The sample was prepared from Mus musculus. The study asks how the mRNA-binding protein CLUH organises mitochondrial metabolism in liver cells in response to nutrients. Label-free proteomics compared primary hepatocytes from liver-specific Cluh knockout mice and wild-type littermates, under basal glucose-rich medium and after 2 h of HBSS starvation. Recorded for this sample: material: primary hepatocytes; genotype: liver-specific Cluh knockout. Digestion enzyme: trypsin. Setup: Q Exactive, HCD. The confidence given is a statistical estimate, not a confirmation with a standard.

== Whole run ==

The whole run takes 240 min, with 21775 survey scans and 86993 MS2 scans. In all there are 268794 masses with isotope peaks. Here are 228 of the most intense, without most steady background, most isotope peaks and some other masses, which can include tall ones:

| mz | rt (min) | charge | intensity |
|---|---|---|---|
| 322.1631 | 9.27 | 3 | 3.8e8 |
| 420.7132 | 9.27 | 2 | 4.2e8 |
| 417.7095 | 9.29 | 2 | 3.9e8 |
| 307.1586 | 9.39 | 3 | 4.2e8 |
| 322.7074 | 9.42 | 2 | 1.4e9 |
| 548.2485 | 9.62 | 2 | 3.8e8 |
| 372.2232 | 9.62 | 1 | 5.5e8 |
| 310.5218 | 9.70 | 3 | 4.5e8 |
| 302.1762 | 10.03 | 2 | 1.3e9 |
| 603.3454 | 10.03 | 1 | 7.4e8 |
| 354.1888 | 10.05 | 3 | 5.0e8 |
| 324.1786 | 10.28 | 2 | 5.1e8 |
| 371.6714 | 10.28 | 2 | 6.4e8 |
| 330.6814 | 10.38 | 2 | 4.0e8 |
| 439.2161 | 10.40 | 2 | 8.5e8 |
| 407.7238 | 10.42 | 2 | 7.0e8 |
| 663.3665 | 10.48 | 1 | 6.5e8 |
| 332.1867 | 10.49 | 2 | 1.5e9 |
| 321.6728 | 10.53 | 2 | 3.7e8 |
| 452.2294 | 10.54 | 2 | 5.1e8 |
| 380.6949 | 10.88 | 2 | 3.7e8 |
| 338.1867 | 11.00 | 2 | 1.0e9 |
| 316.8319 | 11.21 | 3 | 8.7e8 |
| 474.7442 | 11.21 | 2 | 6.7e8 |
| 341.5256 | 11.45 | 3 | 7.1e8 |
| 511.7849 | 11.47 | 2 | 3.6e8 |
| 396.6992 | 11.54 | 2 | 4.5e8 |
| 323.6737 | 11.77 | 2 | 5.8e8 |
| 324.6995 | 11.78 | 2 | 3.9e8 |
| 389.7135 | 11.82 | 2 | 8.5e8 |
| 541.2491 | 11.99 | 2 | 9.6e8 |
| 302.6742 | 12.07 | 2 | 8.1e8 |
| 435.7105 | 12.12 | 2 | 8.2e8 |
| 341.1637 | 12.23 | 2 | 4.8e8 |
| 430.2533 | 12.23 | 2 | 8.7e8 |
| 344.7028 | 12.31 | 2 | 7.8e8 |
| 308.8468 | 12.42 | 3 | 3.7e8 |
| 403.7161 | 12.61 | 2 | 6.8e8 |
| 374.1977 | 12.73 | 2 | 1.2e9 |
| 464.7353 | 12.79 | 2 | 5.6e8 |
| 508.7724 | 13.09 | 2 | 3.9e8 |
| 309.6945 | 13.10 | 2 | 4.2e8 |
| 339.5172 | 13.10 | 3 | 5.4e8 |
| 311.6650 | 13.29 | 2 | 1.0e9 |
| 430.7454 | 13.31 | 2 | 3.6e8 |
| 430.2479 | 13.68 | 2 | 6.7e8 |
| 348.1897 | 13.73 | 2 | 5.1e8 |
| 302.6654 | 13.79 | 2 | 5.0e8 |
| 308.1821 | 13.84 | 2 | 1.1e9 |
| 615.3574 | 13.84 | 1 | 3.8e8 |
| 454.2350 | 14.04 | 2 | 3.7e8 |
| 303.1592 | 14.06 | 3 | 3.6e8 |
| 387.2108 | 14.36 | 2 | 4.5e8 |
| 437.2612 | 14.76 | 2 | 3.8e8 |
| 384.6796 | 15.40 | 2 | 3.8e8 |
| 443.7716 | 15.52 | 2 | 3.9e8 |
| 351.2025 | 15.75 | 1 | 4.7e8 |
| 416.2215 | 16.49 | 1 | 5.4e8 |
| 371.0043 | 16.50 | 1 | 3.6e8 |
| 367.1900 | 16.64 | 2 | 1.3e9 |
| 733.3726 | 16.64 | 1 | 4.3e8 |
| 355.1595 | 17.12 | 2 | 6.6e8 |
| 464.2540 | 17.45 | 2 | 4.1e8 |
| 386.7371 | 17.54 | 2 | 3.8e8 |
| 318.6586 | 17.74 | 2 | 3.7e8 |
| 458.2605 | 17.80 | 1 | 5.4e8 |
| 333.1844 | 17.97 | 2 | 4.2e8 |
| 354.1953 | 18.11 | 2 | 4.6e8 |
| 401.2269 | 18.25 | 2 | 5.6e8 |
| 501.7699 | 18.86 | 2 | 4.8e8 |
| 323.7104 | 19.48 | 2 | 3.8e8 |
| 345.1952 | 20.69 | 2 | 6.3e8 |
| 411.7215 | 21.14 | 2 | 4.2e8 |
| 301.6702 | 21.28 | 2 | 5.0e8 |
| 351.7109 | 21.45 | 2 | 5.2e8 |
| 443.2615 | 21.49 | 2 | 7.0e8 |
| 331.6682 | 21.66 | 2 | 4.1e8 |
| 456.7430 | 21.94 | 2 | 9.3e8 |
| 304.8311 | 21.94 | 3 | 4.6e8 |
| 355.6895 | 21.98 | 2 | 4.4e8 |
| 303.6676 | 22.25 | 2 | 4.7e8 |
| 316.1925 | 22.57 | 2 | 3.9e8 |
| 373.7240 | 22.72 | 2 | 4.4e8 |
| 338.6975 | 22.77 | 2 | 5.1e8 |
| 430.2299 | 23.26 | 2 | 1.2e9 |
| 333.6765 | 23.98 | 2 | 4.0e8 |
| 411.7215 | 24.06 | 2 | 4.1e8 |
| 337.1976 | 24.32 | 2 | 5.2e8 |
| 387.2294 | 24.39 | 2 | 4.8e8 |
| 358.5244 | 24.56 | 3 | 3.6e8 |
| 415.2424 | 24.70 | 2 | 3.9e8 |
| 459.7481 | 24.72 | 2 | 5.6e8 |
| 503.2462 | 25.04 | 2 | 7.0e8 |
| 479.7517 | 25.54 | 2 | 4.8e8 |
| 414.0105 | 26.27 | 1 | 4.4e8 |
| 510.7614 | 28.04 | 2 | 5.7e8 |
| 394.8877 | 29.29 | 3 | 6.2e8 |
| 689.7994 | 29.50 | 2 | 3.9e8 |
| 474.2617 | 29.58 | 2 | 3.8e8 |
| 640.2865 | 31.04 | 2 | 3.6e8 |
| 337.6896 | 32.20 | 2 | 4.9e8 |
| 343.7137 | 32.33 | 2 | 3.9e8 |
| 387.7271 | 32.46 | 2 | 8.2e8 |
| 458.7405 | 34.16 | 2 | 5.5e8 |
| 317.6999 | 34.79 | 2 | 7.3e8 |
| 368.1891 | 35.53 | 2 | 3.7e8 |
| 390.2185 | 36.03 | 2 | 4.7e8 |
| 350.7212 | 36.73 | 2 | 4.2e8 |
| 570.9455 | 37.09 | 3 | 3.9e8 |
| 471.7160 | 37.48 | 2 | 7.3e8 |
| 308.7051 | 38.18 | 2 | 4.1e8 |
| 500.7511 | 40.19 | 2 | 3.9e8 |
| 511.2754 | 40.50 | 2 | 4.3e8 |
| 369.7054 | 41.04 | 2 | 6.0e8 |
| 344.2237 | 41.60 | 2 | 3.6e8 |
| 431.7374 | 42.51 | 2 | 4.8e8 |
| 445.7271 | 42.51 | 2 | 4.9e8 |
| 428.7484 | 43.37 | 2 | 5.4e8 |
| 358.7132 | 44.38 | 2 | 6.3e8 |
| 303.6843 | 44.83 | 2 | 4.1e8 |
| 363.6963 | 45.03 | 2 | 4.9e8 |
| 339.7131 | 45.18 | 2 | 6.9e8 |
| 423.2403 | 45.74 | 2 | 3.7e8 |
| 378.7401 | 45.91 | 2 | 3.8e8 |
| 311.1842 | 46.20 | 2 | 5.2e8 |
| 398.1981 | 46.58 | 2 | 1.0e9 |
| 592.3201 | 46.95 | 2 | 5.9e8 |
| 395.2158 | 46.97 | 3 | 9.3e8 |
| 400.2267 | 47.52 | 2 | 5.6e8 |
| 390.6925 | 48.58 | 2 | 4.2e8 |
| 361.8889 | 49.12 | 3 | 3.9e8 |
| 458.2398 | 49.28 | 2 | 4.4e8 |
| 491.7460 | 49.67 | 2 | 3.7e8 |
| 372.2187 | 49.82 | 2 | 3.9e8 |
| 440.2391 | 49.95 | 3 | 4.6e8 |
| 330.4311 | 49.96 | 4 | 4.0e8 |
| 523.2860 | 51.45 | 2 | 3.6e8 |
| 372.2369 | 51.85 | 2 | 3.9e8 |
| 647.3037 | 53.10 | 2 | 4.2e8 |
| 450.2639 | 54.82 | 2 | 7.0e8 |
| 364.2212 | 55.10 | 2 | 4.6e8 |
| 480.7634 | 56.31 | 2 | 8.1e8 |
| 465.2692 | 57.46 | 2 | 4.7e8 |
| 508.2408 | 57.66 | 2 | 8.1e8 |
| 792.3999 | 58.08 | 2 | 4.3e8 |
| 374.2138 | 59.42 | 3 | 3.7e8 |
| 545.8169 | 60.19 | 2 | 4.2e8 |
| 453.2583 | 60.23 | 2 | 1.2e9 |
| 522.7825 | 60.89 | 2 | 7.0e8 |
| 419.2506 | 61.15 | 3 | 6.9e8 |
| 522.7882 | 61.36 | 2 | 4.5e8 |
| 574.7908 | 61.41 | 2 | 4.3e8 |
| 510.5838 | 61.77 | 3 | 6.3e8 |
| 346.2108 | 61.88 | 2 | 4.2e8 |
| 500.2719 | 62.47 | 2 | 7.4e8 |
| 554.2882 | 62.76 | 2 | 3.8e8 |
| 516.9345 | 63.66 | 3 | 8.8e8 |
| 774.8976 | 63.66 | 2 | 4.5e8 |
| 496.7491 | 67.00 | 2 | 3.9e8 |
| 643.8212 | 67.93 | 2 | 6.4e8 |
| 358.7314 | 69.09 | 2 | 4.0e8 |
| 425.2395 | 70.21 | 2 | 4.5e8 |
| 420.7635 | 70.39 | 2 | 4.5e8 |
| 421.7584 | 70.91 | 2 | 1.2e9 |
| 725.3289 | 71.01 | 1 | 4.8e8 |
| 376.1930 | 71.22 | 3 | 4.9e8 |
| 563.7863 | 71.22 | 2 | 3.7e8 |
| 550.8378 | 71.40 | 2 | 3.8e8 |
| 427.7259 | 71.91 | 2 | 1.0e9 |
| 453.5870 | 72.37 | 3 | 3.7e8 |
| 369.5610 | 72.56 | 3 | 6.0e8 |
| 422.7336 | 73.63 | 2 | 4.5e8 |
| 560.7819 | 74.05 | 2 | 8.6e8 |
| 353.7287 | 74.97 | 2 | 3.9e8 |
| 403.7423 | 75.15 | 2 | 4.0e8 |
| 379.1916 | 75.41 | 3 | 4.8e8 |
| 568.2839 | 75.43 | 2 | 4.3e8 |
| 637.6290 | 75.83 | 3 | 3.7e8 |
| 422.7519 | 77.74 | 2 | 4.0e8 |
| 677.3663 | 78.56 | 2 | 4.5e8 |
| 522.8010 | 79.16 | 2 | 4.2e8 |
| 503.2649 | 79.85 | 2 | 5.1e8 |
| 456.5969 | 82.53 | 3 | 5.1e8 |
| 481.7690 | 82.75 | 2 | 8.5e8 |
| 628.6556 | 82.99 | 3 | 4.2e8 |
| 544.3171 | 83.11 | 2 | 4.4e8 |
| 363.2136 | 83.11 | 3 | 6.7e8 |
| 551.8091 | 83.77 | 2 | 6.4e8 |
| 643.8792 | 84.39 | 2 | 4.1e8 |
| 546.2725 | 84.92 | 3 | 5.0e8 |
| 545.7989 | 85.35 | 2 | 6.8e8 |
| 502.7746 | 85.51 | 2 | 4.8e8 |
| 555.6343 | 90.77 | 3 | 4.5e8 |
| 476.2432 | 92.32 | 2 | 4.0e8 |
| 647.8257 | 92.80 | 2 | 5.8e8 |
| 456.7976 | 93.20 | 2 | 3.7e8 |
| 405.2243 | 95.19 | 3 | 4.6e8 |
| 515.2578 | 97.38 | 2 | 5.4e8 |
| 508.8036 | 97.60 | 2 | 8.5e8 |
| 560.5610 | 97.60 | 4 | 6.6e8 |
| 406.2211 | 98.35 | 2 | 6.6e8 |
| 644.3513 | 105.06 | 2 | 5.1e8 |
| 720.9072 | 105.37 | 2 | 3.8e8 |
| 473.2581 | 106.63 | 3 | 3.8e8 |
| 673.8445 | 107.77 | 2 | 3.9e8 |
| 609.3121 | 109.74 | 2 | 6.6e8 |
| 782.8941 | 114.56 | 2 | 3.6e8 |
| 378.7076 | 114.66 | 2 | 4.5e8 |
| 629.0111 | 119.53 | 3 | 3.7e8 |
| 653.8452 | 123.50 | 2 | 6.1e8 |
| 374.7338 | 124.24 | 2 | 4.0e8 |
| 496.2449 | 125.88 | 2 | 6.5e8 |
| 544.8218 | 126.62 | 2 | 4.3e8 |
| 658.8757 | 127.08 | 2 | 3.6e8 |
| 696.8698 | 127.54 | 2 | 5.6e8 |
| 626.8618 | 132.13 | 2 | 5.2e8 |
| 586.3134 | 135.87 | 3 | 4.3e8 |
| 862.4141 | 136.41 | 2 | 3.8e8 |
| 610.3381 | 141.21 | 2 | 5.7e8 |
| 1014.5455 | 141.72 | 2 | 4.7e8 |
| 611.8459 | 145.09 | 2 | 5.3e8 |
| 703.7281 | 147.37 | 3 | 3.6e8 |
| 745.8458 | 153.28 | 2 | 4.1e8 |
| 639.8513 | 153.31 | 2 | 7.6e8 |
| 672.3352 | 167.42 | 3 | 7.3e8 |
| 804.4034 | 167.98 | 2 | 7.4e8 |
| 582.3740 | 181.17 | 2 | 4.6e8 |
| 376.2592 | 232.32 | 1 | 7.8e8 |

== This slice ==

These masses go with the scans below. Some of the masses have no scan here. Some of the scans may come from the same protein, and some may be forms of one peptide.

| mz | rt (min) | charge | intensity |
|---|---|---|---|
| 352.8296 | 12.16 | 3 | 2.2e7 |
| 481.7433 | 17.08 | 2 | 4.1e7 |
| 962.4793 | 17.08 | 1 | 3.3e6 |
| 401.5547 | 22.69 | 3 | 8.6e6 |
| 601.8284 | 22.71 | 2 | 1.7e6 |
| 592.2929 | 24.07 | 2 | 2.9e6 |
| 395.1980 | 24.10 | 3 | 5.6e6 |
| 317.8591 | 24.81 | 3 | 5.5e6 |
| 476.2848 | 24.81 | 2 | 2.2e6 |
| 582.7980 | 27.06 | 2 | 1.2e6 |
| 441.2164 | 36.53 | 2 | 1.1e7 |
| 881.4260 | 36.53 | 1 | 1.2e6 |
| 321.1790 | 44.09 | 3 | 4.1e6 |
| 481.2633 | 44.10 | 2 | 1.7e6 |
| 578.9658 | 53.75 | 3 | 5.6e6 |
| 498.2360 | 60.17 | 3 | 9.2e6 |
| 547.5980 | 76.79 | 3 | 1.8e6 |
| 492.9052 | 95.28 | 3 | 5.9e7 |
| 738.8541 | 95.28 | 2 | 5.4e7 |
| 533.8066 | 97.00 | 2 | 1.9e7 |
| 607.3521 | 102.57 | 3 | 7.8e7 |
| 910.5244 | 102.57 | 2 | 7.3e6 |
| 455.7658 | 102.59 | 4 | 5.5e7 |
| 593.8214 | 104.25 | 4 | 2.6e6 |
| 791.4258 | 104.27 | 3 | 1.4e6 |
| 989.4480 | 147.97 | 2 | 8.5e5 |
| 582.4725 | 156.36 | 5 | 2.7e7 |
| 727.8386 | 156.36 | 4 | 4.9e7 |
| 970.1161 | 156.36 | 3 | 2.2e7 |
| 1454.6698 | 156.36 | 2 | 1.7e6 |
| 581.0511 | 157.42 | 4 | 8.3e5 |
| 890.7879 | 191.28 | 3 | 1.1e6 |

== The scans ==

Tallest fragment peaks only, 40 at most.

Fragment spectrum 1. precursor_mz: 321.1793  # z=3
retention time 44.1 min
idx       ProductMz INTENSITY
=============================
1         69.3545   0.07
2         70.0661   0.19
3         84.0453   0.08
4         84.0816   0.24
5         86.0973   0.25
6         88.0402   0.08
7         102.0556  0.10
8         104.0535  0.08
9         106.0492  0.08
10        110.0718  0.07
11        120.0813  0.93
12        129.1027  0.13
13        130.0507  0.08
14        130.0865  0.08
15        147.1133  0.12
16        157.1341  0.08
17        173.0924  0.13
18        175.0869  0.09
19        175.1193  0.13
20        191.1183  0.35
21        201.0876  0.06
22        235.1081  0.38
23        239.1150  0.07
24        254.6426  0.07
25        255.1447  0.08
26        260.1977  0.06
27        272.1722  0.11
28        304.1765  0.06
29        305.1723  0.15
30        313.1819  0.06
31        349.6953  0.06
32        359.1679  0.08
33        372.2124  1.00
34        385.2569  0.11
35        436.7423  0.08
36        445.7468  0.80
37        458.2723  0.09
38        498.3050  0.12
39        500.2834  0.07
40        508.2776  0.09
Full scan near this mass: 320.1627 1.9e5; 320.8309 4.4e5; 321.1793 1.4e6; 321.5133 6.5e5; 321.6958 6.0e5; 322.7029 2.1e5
Possible sequences:
1. AFSRDLPR (prob. 99%)
Labelled peaks:
  372.2124 y6(2+)
  120.0813 F immonium
  445.7468 y7(2+)
  235.1081 internal-FS
  191.1183 a2
  86.0973 L/I immonium
  70.0661 P immonium
  175.1193 y1
  385.2569 y3
  272.1722 y2
  88.0402 D immonium
  436.7423 y7-18(2+)
  359.1679 internal-SRD
  255.1447 y2-17
  500.2834 y4

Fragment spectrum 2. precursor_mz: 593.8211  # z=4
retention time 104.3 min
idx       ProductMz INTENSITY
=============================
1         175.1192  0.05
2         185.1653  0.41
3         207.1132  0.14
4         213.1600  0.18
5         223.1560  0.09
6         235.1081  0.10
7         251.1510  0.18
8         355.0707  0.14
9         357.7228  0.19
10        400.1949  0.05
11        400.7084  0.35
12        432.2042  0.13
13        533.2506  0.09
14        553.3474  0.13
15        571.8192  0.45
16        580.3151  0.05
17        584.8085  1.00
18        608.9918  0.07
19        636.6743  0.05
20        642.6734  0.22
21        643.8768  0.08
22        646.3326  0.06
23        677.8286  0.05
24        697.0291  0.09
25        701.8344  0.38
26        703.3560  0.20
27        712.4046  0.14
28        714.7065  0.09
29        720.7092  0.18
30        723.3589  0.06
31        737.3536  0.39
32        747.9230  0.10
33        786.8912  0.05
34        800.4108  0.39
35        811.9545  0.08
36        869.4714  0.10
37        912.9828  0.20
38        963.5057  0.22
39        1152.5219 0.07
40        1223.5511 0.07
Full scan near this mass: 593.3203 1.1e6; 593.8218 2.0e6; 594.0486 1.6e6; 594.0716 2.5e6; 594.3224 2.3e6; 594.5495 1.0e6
Possible sequences:
1. LVAYTSDQAHSSVERAGLIGGIK (prob. 90%)
Labelled peaks:
  185.1653 a2
  963.5057 y19(2+)
  642.6734 y19(3+)
  912.9828 y18(2+)
  213.1600 b2
  720.7092 y21(3+)
  712.4046 y14(2+)
  747.9230 y15(2+)
  869.4714 y17(2+)
  697.0291 y20(3+)
  643.8768 y13(2+)
  811.9545 y16(2+)
  608.9918 y18(3+)
Probable co-eluting peptide: HLSSVSRVYEEDAVPGLTPC[+57.0215]R, charge 4, m/z 593.80; its peaks: y1 175.1192, b2 251.1510, y3 432.2042, y4 533.2506, y5 646.3326, y6 703.3560, y7 800.4108

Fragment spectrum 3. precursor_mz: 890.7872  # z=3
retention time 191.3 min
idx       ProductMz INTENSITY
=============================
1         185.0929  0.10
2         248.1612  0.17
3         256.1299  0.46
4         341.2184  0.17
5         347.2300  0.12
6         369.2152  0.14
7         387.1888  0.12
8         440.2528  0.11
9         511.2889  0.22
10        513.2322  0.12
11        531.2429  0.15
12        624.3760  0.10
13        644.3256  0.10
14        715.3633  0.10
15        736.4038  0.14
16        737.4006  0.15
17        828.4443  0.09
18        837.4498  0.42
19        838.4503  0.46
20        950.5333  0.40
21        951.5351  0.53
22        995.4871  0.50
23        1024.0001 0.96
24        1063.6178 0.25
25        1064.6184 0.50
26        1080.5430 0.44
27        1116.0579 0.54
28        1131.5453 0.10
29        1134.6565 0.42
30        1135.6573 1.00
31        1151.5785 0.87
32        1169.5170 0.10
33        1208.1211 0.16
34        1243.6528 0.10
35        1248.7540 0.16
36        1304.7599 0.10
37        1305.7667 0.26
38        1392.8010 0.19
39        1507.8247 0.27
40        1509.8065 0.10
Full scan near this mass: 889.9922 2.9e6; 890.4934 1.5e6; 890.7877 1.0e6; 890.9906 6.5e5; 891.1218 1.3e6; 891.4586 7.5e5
Possible sequences:
1. SPAIAALGPIERLPDFNQIC[+57.0215]SNMR (prob. 90%)
Labelled peaks:
  1024.0001 y17(2+)
  1151.5785 y20(2+)
  1116.0579 y19(2+)
  995.4871 y16(2+)
  256.1299 b3
  1080.5430 y18(2+)
  511.2889 b6
  341.2184 a4
  1208.1211 y21(2+)
  369.2152 b4
  440.2528 b5
  1169.5170 y9
  185.0929 b2
  624.3760 b7
Probable co-eluting peptide: TAVDSGIALLTNFQVTK, charge 2, m/z 889.49; its peaks: y2 248.1612, y3 347.2300, b4 387.1888, b6 531.2429, b7 644.3256, b8 715.3633, y6 736.4038, b9 828.4443, y7 837.4498, y8 950.5333, y9 1063.6178, y10 1134.6565, y12 1304.7599

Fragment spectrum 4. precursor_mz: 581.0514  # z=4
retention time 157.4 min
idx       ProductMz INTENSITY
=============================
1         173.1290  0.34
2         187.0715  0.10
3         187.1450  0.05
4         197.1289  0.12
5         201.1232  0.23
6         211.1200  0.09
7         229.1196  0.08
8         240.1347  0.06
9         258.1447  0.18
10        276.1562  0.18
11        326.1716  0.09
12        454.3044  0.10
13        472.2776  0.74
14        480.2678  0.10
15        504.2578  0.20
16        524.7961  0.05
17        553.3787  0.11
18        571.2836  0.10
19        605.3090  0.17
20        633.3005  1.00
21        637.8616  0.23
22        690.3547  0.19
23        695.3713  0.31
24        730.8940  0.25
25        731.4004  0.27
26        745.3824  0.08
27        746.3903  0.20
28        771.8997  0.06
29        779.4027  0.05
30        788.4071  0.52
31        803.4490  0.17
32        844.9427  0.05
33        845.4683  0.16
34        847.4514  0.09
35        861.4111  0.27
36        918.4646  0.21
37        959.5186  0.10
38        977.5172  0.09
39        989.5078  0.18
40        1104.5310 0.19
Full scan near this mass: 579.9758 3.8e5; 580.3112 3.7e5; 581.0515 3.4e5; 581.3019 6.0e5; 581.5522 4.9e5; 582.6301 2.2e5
Possible sequences:
1. ARFEELN[+0.9840]ADLFRGTLDPVEK (prob. 90%)
Labelled peaks:
  633.3005 b5
  472.2776 y4
  788.4071 y14(2+)
  695.3713 y12(2+)
  861.4111 b7
  731.4004 y13(2+) M+1
  730.8940 y13(2+)
  637.8616 y11(2+)
  201.1232 internal-LN[+0.9840]-28
  746.3903 b6
  504.2578 b4
  258.1447 y2-18
  276.1562 y2
  605.3090 a5
  197.1289 internal-PV
  187.0715 internal-N[+0.9840]A
  211.1200 b2-17
  326.1716 internal-LDP
  229.1196 internal-LN[+0.9840]
  779.4027 y14-18(2+)
  844.9427 y15(2+)

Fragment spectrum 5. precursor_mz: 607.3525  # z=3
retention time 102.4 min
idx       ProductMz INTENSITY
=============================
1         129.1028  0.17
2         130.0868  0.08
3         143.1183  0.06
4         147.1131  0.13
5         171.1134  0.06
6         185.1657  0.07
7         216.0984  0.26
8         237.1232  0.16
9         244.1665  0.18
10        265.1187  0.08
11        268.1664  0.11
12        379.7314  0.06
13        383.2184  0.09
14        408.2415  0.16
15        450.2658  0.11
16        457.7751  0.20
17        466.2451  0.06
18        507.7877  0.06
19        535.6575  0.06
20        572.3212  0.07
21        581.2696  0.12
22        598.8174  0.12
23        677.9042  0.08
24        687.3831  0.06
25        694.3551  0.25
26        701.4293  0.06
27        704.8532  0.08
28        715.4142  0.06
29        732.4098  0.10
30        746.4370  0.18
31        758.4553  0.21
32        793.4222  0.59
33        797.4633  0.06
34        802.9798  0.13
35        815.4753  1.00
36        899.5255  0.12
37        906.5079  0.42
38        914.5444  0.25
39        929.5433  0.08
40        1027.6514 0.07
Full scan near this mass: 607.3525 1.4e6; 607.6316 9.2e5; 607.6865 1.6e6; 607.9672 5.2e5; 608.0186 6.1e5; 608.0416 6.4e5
Possible sequences:
1. SQIHDIVLVGGSTRIPK (prob. 99%)
Labelled peaks:
  815.4753 y8
  793.4222 b7
  906.5079 b8
  216.0984 b2
  694.3551 b6
  914.5444 y9
  758.4553 y7
  457.7751 y9(2+)
  746.4370 y14(2+)
  244.1665 y2
  129.1028 y1-18
  408.2415 y8(2+)
  802.9798 y15(2+)
  147.1131 y1
  581.2696 b5
  732.4098 b14(2+)
  130.0868 y1-17
  677.9042 y13(2+)
  466.2451 b4
  701.4293 y6
  797.4633 y8-18
  535.6575 y15(3+)
  379.7314 y7(2+)

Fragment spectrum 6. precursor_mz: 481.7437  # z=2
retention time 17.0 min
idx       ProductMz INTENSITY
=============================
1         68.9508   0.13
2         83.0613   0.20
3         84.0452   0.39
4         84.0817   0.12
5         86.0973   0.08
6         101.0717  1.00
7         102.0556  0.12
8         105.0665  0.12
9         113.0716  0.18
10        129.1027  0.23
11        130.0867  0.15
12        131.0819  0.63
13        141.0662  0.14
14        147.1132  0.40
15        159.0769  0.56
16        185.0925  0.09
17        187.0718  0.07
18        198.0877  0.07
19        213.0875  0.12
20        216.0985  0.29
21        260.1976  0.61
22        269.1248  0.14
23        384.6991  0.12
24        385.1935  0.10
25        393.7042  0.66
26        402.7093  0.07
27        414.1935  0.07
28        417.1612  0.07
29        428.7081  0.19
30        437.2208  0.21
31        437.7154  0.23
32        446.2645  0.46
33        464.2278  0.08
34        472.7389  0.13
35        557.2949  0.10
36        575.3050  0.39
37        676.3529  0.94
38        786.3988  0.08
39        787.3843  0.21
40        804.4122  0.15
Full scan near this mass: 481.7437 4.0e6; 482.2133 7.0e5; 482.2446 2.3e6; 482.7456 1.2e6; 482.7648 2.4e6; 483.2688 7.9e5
Possible sequences:
1. ASQTEGELK (prob. 99%)
Labelled peaks:
  101.0717 Q immonium
  676.3529 y6
  393.7042 y7-18(2+)
  131.0819 a2
  260.1976 y2
  159.0769 b2
  446.2645 y4
  147.1132 y1
  84.0452 E-18 immonium
  575.3050 y5
  216.0985 internal-SQ
  129.1027 y1-18
  437.7154 y8-17(2+)
  787.3843 y7-17
  437.2208 y8-18(2+)
  804.4122 y7
  130.0867 y1-17
  269.1248 b3-18
  141.0662 b2-18
  472.7389 precursor-18(2+)
  102.0556 E immonium
  84.0817 K-17 immonium
  557.2949 y5-18
  86.0973 L/I immonium
  786.3988 y7-18
  417.1612 internal-TEGE
  402.7093 y7(2+)
  198.0877 internal-SQ-18
  187.0718 internal-EG

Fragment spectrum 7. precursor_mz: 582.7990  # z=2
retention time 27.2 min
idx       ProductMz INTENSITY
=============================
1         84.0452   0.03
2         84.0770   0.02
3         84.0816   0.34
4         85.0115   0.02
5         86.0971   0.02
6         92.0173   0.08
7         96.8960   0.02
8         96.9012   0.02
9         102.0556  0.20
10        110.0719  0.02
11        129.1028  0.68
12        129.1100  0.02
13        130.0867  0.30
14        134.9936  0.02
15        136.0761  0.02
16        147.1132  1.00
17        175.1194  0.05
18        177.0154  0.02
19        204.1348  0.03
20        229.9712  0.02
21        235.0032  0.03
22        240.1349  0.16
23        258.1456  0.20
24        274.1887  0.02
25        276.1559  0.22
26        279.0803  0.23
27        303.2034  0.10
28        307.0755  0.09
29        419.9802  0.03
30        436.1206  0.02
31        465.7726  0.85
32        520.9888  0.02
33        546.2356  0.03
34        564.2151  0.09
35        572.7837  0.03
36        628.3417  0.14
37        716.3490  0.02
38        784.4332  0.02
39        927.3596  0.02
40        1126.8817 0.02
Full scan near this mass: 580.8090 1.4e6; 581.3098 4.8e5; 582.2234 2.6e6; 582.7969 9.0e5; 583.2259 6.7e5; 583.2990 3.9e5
Possible sequences: no peptide assigned

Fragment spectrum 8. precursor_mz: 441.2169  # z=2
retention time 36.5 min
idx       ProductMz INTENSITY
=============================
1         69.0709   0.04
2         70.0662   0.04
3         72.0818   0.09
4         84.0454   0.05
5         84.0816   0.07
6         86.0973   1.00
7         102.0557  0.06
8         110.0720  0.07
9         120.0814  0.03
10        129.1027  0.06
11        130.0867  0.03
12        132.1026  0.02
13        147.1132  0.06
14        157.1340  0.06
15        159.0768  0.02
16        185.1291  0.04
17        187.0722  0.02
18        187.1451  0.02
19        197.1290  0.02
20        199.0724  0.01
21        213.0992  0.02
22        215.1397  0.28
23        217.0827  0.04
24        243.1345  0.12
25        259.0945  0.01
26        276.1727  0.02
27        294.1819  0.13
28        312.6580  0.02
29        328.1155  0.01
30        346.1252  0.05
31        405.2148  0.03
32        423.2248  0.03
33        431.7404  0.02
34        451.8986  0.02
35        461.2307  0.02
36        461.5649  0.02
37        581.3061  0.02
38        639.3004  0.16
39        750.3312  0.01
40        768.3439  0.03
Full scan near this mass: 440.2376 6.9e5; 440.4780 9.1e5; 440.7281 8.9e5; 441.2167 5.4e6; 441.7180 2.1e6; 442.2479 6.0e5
Possible sequences:
1. IESEEFK (prob. 99%)
Labelled peaks:
  86.0973 L/I immonium
  215.1397 a2
  639.3004 y5
  294.1819 y2
  243.1345 b2
  84.0816 K-17 immonium
  129.1027 y1-18
  147.1132 y1
  102.0557 E immonium
  84.0454 E-18 immonium
  346.1252 internal-ESE
  217.0827 internal-ES
  423.2248 y3
  768.3439 y6
  120.0814 F immonium
  130.0867 y1-17
  405.2148 y3-18
  276.1727 y2-18
  328.1155 internal-ESE-18
  199.0724 internal-ES-18
  259.0945 internal-EE
  750.3312 y6-18

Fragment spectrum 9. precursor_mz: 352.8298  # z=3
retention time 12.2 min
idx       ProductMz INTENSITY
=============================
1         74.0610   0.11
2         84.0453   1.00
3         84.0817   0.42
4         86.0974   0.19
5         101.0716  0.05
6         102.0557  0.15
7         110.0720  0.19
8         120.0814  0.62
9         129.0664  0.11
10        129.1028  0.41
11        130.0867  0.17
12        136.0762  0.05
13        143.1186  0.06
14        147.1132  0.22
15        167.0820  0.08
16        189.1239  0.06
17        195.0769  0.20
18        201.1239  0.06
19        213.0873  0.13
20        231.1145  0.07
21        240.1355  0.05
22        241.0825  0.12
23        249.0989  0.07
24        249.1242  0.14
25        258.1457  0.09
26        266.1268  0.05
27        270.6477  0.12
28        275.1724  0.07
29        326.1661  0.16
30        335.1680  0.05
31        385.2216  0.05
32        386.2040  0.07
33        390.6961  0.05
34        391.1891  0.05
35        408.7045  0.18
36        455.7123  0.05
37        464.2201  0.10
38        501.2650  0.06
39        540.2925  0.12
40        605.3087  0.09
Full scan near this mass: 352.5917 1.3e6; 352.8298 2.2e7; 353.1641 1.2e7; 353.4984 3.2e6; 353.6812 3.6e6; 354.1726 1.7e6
Possible sequences:
1. EE[-18.0106]FEHQQK (prob. 65%)
2. E[-18.0106]EFEHQQK (prob. 15%)
3. EEFE[-18.0106]HQQK (prob. 10%)
Localization is not certain.
Labelled peaks (best match):
  84.0453 E-18 immonium
  120.0814 F immonium
  84.0817 K-17 immonium
  129.1028 y1-18
  147.1132 y1
  110.0720 H immonium
  408.7045 y6(2+)
  130.0867 y1-17
  326.1661 y5-18(2+)
  102.0557 a1
  213.0873 a2
  241.0825 b2
  540.2925 y4
  270.6477 y4(2+)
  74.0610 y1(2+)
  464.2201 y7(2+)
  258.1457 y2-17
  386.2040 y3-17
  275.1724 y2
  385.2216 y3-18
  335.1680 y5(2+)
  101.0716 Q immonium
  455.7123 y7-17(2+)
  266.1268 internal-HQ

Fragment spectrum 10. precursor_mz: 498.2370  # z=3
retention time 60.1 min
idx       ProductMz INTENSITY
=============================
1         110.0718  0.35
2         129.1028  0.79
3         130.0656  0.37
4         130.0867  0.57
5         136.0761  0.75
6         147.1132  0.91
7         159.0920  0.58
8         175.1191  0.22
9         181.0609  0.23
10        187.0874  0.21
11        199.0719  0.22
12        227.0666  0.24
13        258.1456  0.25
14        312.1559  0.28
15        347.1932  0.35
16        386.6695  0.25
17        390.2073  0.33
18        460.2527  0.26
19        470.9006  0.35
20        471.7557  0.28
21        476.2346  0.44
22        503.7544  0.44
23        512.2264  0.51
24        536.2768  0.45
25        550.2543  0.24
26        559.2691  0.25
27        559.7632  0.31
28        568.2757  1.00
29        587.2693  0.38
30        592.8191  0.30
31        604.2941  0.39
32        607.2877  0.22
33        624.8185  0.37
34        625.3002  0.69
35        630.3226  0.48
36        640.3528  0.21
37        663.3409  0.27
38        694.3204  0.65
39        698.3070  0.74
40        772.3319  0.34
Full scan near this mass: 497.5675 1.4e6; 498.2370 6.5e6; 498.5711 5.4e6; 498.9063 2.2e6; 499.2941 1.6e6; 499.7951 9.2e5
Possible sequences:
1. EDIERM[+15.9949]VQEAEK (prob. 99%)
Labelled peaks:
  568.2757 y9(2+)
  147.1132 y1
  129.1028 y1-18
  625.3002 b5-18
  130.0867 y1-17
  536.2768 y9-64(2+)
  476.2346 y4
  503.7544 y8(2+)
  604.2941 y5
  587.2693 y5-17
  624.8185 y10(2+)
  347.1932 y3
  772.3319 b6-18
  559.7632 y9-17(2+)
  592.8191 y10-64(2+)
  471.7557 y8-64(2+)
  258.1456 y2-18
  386.6695 b6-18(2+)
  559.2691 y9-18(2+)
  227.0666 b2-18
Probable co-eluting peptide: HYGPGWVSM[+15.9949]ANAGK, charge 3, m/z 497.57; its peaks: y5 460.2527, b5 512.2264, y6 607.2877, y7 694.3204, b6 698.3070

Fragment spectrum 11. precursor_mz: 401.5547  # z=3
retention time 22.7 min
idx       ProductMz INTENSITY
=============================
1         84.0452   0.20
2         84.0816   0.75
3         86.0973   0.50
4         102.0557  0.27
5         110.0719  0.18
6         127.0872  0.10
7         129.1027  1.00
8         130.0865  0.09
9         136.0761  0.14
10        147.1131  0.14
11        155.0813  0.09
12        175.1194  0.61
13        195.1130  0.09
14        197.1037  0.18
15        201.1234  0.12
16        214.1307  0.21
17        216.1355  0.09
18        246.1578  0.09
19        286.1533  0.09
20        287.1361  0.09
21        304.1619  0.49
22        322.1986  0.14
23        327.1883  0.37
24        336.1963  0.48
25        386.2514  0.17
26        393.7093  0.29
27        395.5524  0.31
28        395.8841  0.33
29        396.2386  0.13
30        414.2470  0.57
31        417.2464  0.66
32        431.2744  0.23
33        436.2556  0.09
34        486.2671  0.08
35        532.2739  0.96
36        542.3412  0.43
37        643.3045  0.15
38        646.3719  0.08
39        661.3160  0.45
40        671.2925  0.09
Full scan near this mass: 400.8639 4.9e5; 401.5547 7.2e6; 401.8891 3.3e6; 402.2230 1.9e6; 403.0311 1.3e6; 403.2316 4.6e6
Possible sequences:
1. GRLSKEDIER (prob. 99%)
Labelled peaks:
  532.2739 y4
  84.0816 K-17 immonium
  417.2464 y3
  175.1194 y1
  414.2470 b4
  86.0973 L/I immonium
  304.1619 y2
  336.1963 b6(2+)
  661.3160 y5
  542.3412 b5
  327.1883 b6-18(2+)
  395.8841 precursor-17(3+)
  395.5524 precursor-18(3+)
  393.7093 b7(2+)
  102.0557 E immonium
  214.1307 b2
  84.0452 E-18 immonium
  197.1037 b2-17
  386.2514 a4
  643.3045 y5-18
  396.2386 b4-18
  201.1234 internal-LS
  286.1533 y2-18
  216.1355 internal-SK
  287.1361 y2-17
  486.2671 y8-18(2+)

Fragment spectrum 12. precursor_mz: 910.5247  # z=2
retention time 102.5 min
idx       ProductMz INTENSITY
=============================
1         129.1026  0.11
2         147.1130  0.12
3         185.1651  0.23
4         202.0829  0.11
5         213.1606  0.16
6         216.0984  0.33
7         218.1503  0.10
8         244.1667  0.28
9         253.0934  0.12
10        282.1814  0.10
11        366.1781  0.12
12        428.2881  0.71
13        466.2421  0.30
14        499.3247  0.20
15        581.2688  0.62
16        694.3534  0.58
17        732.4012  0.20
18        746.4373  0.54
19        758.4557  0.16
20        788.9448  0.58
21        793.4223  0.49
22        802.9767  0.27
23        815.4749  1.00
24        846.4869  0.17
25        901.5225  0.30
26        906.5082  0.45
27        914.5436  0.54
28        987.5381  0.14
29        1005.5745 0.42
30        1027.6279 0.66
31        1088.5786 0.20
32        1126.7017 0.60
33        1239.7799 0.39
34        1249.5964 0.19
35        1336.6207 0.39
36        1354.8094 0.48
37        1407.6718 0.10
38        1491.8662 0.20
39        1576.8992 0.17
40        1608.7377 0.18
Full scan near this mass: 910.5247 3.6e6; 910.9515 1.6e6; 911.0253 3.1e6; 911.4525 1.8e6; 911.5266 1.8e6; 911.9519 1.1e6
Same neutral mass as scan 5, in a different charge state and at about the same time. Shared peaks include that scan's b14(2+), y1, y2, y7, y8, y9, y14(2+) and y15(2+).
Possible sequences:
1. SQIHDIVLVGGSTRIPK (prob. 99%)
Labelled peaks:
  815.4749 y8
  1027.6279 y10
  581.2688 b5
  1126.7017 y11
  694.3534 b6
  788.9448 b15(2+)
  914.5436 y9
  746.4373 y14(2+)
  793.4223 b7
  1354.8094 y13
  906.5082 b8
  1005.5745 b9
  1239.7799 y12
  216.0984 b2
  466.2421 b4
  901.5225 precursor-18(2+)
  244.1667 y2
  802.9767 y15(2+)
  185.1651 internal-IV-28
  732.4012 b14(2+)
  1491.8662 y14
  758.4557 y7
  213.1606 internal-IV
  147.1130 y1
  366.1781 internal-IHD
  253.0934 internal-HD
  202.0829 internal-GGS
  129.1026 y1-18

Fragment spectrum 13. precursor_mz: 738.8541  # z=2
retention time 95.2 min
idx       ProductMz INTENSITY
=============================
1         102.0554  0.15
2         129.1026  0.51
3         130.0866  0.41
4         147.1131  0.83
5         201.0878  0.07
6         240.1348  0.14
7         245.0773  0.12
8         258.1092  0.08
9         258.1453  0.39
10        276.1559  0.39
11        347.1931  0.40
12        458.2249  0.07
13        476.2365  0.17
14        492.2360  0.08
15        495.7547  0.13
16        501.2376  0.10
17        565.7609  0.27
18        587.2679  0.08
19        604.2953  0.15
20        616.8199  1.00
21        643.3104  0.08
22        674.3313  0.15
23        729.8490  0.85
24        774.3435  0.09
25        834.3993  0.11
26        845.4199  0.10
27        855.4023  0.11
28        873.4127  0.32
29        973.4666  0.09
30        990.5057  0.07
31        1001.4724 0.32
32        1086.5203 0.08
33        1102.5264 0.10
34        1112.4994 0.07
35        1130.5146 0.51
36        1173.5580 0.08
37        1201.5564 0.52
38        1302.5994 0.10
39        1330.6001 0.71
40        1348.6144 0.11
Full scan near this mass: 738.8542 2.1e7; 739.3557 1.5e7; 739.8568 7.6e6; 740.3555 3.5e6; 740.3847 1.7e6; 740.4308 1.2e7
Against scan 10, the neutral mass is about 16.00 Da lighter. Shared peaks include that scan's y1, y3, y4 and y5. Shifted by that mass, divided by the ion's charge: that scan's y8(2+) to 495.7547, y10(2+) to 616.8199.
Possible sequences:
1. EDIERMVQEAEK (prob. 99%)
Labelled peaks:
  616.8199 y10(2+)
  729.8490 precursor-18(2+)
  147.1131 y1
  1330.6001 b11
  1201.5564 b10
  129.1026 y1-18
  1130.5146 b9
  130.0866 y1-17
  347.1931 y3
  276.1559 y2
  258.1453 y2-18
  1001.4724 b8
  873.4127 b7
  565.7609 b9(2+)
  476.2365 y4
  102.0554 a1
  604.2953 y5
  674.3313 y11(2+)
  495.7547 y8(2+)
  245.0773 b2
  855.4023 b7-18
  834.3993 y7
  501.2376 b8(2+)
  1102.5264 y9-17
  1302.5994 a11
  845.4199 a7
  774.3435 b6
  258.1092 internal-QE
  1173.5580 a10
  587.2679 y5-17
  643.3104 b5
  492.2360 b8-18(2+)
  201.0878 internal-EA
  1112.4994 b9-18
  458.2249 y4-18
  990.5057 y8

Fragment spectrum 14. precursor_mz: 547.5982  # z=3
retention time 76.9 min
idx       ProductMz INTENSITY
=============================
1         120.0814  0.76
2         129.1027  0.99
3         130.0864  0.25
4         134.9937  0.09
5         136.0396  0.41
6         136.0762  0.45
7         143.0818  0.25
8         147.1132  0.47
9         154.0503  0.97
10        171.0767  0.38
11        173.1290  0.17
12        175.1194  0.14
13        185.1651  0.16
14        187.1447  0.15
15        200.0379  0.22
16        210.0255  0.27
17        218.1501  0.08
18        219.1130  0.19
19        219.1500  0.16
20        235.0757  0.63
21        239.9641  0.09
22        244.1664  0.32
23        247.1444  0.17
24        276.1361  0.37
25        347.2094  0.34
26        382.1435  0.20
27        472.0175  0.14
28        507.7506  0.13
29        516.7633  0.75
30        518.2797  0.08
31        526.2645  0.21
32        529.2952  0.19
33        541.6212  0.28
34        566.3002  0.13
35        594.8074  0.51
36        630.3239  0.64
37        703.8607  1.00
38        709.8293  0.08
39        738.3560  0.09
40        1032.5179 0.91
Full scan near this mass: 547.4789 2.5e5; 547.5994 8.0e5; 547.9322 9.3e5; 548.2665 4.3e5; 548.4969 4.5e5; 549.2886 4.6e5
Possible sequences:
1. SM[+15.9949]FAGVPTMRESSPK (prob. 99%)
Labelled peaks:
  703.8607 y13(2+)
  129.1027 y1-18
  1032.5179 y9
  120.0814 F immonium
  516.7633 y9(2+)
  630.3239 y12(2+)
  235.0757 b2
  594.8074 y11(2+)
  147.1132 y1
  171.0767 b2-64
  276.1361 internal-FAG
  244.1664 y2
  130.0864 y1-17
  526.2645 precursor-64(3+)
  382.1435 b3
  219.1130 internal-FA
  566.3002 y10(2+)

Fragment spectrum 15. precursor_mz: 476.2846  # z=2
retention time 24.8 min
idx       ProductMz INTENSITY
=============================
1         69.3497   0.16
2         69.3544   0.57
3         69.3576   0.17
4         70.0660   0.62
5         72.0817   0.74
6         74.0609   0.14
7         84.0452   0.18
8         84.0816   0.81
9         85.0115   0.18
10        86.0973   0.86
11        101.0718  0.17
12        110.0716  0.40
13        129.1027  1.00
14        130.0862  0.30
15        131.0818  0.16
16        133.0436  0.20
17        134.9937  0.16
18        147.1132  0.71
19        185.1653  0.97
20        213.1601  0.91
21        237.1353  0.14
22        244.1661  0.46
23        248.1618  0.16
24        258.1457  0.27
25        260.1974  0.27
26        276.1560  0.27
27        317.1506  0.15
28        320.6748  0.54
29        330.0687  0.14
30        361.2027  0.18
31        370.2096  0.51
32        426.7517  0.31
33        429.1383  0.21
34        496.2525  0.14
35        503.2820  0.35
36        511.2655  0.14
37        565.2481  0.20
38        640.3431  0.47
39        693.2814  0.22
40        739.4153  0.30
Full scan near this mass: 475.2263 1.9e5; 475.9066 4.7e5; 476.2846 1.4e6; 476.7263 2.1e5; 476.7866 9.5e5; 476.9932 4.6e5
Possible sequences:
1. VLVHSATPK (prob. 99%)
Labelled peaks:
  129.1027 y1-18
  185.1653 a2
  213.1601 b2
  86.0973 L/I immonium
  84.0816 K-17 immonium
  72.0817 V immonium
  147.1132 y1
  70.0660 P immonium
  320.6748 y6(2+)
  370.2096 y7(2+)
  640.3431 y6
  244.1661 y2
  110.0716 H immonium
  503.2820 y5
  426.7517 y8(2+)
  739.4153 y7
  130.0862 y1-17
  361.2027 y7-18(2+)
  237.1353 internal-VH
  74.0609 T immonium

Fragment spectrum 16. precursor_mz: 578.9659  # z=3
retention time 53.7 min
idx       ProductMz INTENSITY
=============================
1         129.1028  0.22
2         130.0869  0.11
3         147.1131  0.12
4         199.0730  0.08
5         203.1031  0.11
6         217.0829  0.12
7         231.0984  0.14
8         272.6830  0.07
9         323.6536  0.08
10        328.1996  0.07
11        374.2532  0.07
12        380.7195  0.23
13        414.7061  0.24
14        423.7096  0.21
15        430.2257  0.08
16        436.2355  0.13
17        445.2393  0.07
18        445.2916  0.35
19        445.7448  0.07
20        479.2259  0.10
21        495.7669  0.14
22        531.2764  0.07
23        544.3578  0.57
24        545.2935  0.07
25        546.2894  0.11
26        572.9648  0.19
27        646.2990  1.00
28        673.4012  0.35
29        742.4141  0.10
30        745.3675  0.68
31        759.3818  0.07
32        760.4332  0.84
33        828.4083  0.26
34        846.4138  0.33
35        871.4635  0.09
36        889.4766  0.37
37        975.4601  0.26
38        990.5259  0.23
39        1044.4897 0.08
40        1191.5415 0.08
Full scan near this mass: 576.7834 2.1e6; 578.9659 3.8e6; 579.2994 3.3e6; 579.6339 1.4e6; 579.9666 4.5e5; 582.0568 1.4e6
Possible sequences:
1. RLC[+57.0215]TDVTESEVARAK (prob. 99%)
Labelled peaks:
  646.2990 b5
  760.4332 y7
  745.3675 b6
  544.3578 y5
  889.4766 y8
  673.4012 y6
  445.2916 y4
  846.4138 b7
  975.4601 b8
  828.4083 b7-18
  414.7061 b7-18(2+)
  380.7195 y7(2+)
  990.5259 y9
  129.1028 y1-18
  423.7096 b7(2+)
  572.9648 precursor-18(3+)
  495.7669 y9(2+)
  231.0984 internal-TE
  436.2355 y8-18(2+)
  217.0829 internal-TD
  147.1131 y1
  130.0869 y1-17
  203.1031 internal-TE-28
  742.4141 y7-18
  479.2259 b8-18(2+)
  871.4635 y8-18
  199.0730 internal-TD-18
  323.6536 b5(2+)
  1191.5415 b10
  430.2257 b3
  1044.4897 b9-18
  445.7448 y8(2+) M+1
  374.2532 y3
  272.6830 y5(2+)
  445.2393 y8(2+)
  545.2935 y10(2+)
  531.2764 b4
  759.3818 b13(2+)
  328.1996 y6-18(2+)

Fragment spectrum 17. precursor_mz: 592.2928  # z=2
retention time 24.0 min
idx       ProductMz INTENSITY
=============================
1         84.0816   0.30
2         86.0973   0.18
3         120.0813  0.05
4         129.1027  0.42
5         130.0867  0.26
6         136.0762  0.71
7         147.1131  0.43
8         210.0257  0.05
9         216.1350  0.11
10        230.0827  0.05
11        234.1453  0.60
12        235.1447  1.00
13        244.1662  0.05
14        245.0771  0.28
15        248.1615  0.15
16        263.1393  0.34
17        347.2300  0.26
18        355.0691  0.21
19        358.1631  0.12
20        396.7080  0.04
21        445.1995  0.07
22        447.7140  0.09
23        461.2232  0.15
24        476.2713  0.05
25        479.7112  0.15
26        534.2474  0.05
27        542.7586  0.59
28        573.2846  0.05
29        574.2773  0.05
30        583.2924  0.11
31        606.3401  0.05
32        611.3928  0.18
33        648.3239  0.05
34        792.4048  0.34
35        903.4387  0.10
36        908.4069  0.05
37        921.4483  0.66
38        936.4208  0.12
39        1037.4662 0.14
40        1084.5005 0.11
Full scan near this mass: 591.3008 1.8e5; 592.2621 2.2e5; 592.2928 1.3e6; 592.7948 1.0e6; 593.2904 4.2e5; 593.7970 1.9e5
Possible sequences:
1. VYEGERAMTK (prob. 99%)
Labelled peaks:
  235.1447 a2
  136.0762 Y immonium
  921.4483 y8
  542.7586 y9(2+)
  147.1131 y1
  129.1027 y1-18
  792.4048 y7
  263.1393 b2
  84.0816 K-17 immonium
  130.0867 y1-17
  461.2232 y8(2+)
  248.1615 y2
  1037.4662 b9
  936.4208 b8
  1084.5005 y9
  583.2924 precursor-18(2+)
  903.4387 y8-18
  606.3401 y5
  534.2474 y9-17(2+)
  396.7080 y7(2+)

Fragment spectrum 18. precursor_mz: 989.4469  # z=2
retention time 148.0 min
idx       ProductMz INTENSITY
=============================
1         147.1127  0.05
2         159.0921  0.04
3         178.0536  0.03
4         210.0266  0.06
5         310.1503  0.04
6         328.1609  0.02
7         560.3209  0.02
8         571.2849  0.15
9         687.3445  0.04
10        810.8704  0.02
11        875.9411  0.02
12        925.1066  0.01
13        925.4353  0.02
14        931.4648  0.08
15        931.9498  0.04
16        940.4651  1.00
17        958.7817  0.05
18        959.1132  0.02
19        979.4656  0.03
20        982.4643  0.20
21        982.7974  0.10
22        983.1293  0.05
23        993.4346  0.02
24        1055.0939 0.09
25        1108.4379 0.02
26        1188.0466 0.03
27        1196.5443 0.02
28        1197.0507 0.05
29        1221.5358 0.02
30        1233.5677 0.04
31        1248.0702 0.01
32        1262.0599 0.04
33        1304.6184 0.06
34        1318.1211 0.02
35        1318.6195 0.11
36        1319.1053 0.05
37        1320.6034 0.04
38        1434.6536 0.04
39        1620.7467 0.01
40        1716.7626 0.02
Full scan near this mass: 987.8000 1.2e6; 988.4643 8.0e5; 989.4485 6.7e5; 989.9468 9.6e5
Possible sequences: unidentified

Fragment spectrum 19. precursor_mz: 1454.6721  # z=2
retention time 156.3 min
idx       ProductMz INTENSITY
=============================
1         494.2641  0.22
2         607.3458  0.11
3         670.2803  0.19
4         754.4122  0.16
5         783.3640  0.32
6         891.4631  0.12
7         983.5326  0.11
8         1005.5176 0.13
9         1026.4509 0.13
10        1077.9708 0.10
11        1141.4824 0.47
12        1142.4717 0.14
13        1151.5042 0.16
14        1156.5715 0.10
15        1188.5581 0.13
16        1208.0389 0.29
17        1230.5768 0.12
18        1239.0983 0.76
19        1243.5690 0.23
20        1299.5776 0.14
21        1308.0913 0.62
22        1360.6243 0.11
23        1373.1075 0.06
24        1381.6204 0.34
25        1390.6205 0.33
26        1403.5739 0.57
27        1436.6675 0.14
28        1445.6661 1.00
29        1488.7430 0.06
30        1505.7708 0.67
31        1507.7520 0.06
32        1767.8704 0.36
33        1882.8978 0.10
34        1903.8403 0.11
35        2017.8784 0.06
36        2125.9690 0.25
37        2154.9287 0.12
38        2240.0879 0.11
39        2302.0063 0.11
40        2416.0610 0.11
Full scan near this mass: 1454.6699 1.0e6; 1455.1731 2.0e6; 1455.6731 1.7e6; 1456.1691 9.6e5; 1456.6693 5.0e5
Possible sequences:
1. STAGDTHLGGEDFDNRMVNHFIAEFK (prob. 99%)
Labelled peaks:
  1445.6661 precursor-18(2+)
  1239.0983 y21(2+)
  1505.7708 y12
  1308.0913 b24(2+)
  1403.5739 b14
  1141.4824 b12
  1767.8704 y14
  1381.6204 b25(2+)
  783.3640 b8
  1208.0389 b22(2+)
  2125.9690 y18
  1243.5690 b23(2+)
  494.2641 y4
  670.2803 b7
  1151.5042 b21(2+)
  754.4122 y6
  1299.5776 b24-17(2+)
  1005.5176 y8
  1188.5581 y20(2+)
  1026.4509 b11
  2154.9287 b20
  891.4631 y7
  1230.5768 y21-17(2+)
  1360.6243 y24(2+)
  1903.8403 b18
  607.3458 y5
  2302.0063 b21
  1882.8978 y15
  1077.9708 b20(2+)
  1373.1075 b25-17(2+)
  1488.7430 y12-17
  2017.8784 b19

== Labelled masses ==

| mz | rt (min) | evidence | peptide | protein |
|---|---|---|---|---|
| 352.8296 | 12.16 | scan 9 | EE[-18.0106]FEHQQK (site uncertain) | Hspa8 |
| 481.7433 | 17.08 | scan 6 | ASQTEGELK | Bola3 |
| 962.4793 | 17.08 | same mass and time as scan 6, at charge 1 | ASQTEGELK | Bola3 |
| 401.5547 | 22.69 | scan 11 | GRLSKEDIER | Hspa8 |
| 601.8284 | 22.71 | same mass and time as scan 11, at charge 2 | GRLSKEDIER | Hspa8 |
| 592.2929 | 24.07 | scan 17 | VYEGERAMTK | Hspa8 (or a close relative) |
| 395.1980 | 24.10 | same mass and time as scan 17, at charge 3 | VYEGERAMTK | Hspa8 (or a close relative) |
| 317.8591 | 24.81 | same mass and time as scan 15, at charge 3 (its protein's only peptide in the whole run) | VLVHSATPK | Tysnd1 (rests on one peptide) |
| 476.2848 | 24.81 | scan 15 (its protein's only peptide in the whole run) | VLVHSATPK | Tysnd1 (rests on one peptide) |
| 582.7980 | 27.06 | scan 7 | unknown | - |
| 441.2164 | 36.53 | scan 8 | IESEEFK | Bola3 |
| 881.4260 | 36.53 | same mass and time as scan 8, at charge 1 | IESEEFK | Bola3 |
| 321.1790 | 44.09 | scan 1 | AFSRDLPR | Pmpcb |
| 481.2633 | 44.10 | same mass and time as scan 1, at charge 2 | AFSRDLPR | Pmpcb |
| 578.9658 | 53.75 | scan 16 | RLC[+57.0215]TDVTESEVARAK | Pmpcb |
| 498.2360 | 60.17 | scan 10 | EDIERM[+15.9949]VQEAEK | Hspa8 |
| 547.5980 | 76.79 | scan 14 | SM[+15.9949]FAGVPTMRESSPK | Surf4 |
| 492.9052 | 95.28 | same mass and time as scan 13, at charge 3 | EDIERMVQEAEK | Hspa8 |
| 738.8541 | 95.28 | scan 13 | EDIERMVQEAEK | Hspa8 |
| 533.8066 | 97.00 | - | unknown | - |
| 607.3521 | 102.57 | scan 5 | SQIHDIVLVGGSTRIPK | Hspa8 |
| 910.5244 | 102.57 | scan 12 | SQIHDIVLVGGSTRIPK | Hspa8 |
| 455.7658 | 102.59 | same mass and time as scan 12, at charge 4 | SQIHDIVLVGGSTRIPK | Hspa8 |
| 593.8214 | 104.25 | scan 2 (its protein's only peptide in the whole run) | LVAYTSDQAHSSVERAGLIGGIK | Ddc (rests on one peptide) |
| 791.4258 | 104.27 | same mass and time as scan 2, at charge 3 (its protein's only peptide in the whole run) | LVAYTSDQAHSSVERAGLIGGIK | Ddc (rests on one peptide) |
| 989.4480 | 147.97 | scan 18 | unknown | - |
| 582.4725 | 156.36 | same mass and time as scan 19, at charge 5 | STAGDTHLGGEDFDNRMVNHFIAEFK | Hspa8 |
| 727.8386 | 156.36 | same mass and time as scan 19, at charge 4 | STAGDTHLGGEDFDNRMVNHFIAEFK | Hspa8 |
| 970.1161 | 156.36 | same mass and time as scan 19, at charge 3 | STAGDTHLGGEDFDNRMVNHFIAEFK | Hspa8 |
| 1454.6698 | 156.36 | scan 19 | STAGDTHLGGEDFDNRMVNHFIAEFK | Hspa8 |
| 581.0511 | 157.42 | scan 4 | ARFEELN[+0.9840]ADLFRGTLDPVEK | Hspa8 |
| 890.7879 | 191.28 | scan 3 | SPAIAALGPIERLPDFNQIC[+57.0215]SNMR | Pmpcb |

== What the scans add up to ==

- Scans 1, 3 and 16: 3 peptides of Mitochondrial-processing peptidase subunit beta (Pmpcb, Q9CXT8). These scans cover residues 145-152, 387-401 and 462-485 of its 489 residues.
- Scans 4, 5, 9, 10, 11, 12, 13, 17 and 19: 7 peptides of Heat shock cognate 71 kDa protein (Hspa8, P63017). These scans cover residues 221-246, 300-319, 329-345, 442-451, 508-524 and 590-597 of its 646 residues. 1 of the peptides could also come from a close relative.
- Scans 6 and 8: 2 peptides of BolA-like protein 3 (Bola3, Q8CEI1). These scans cover residues 30-38 and 70-76 of its 110 residues.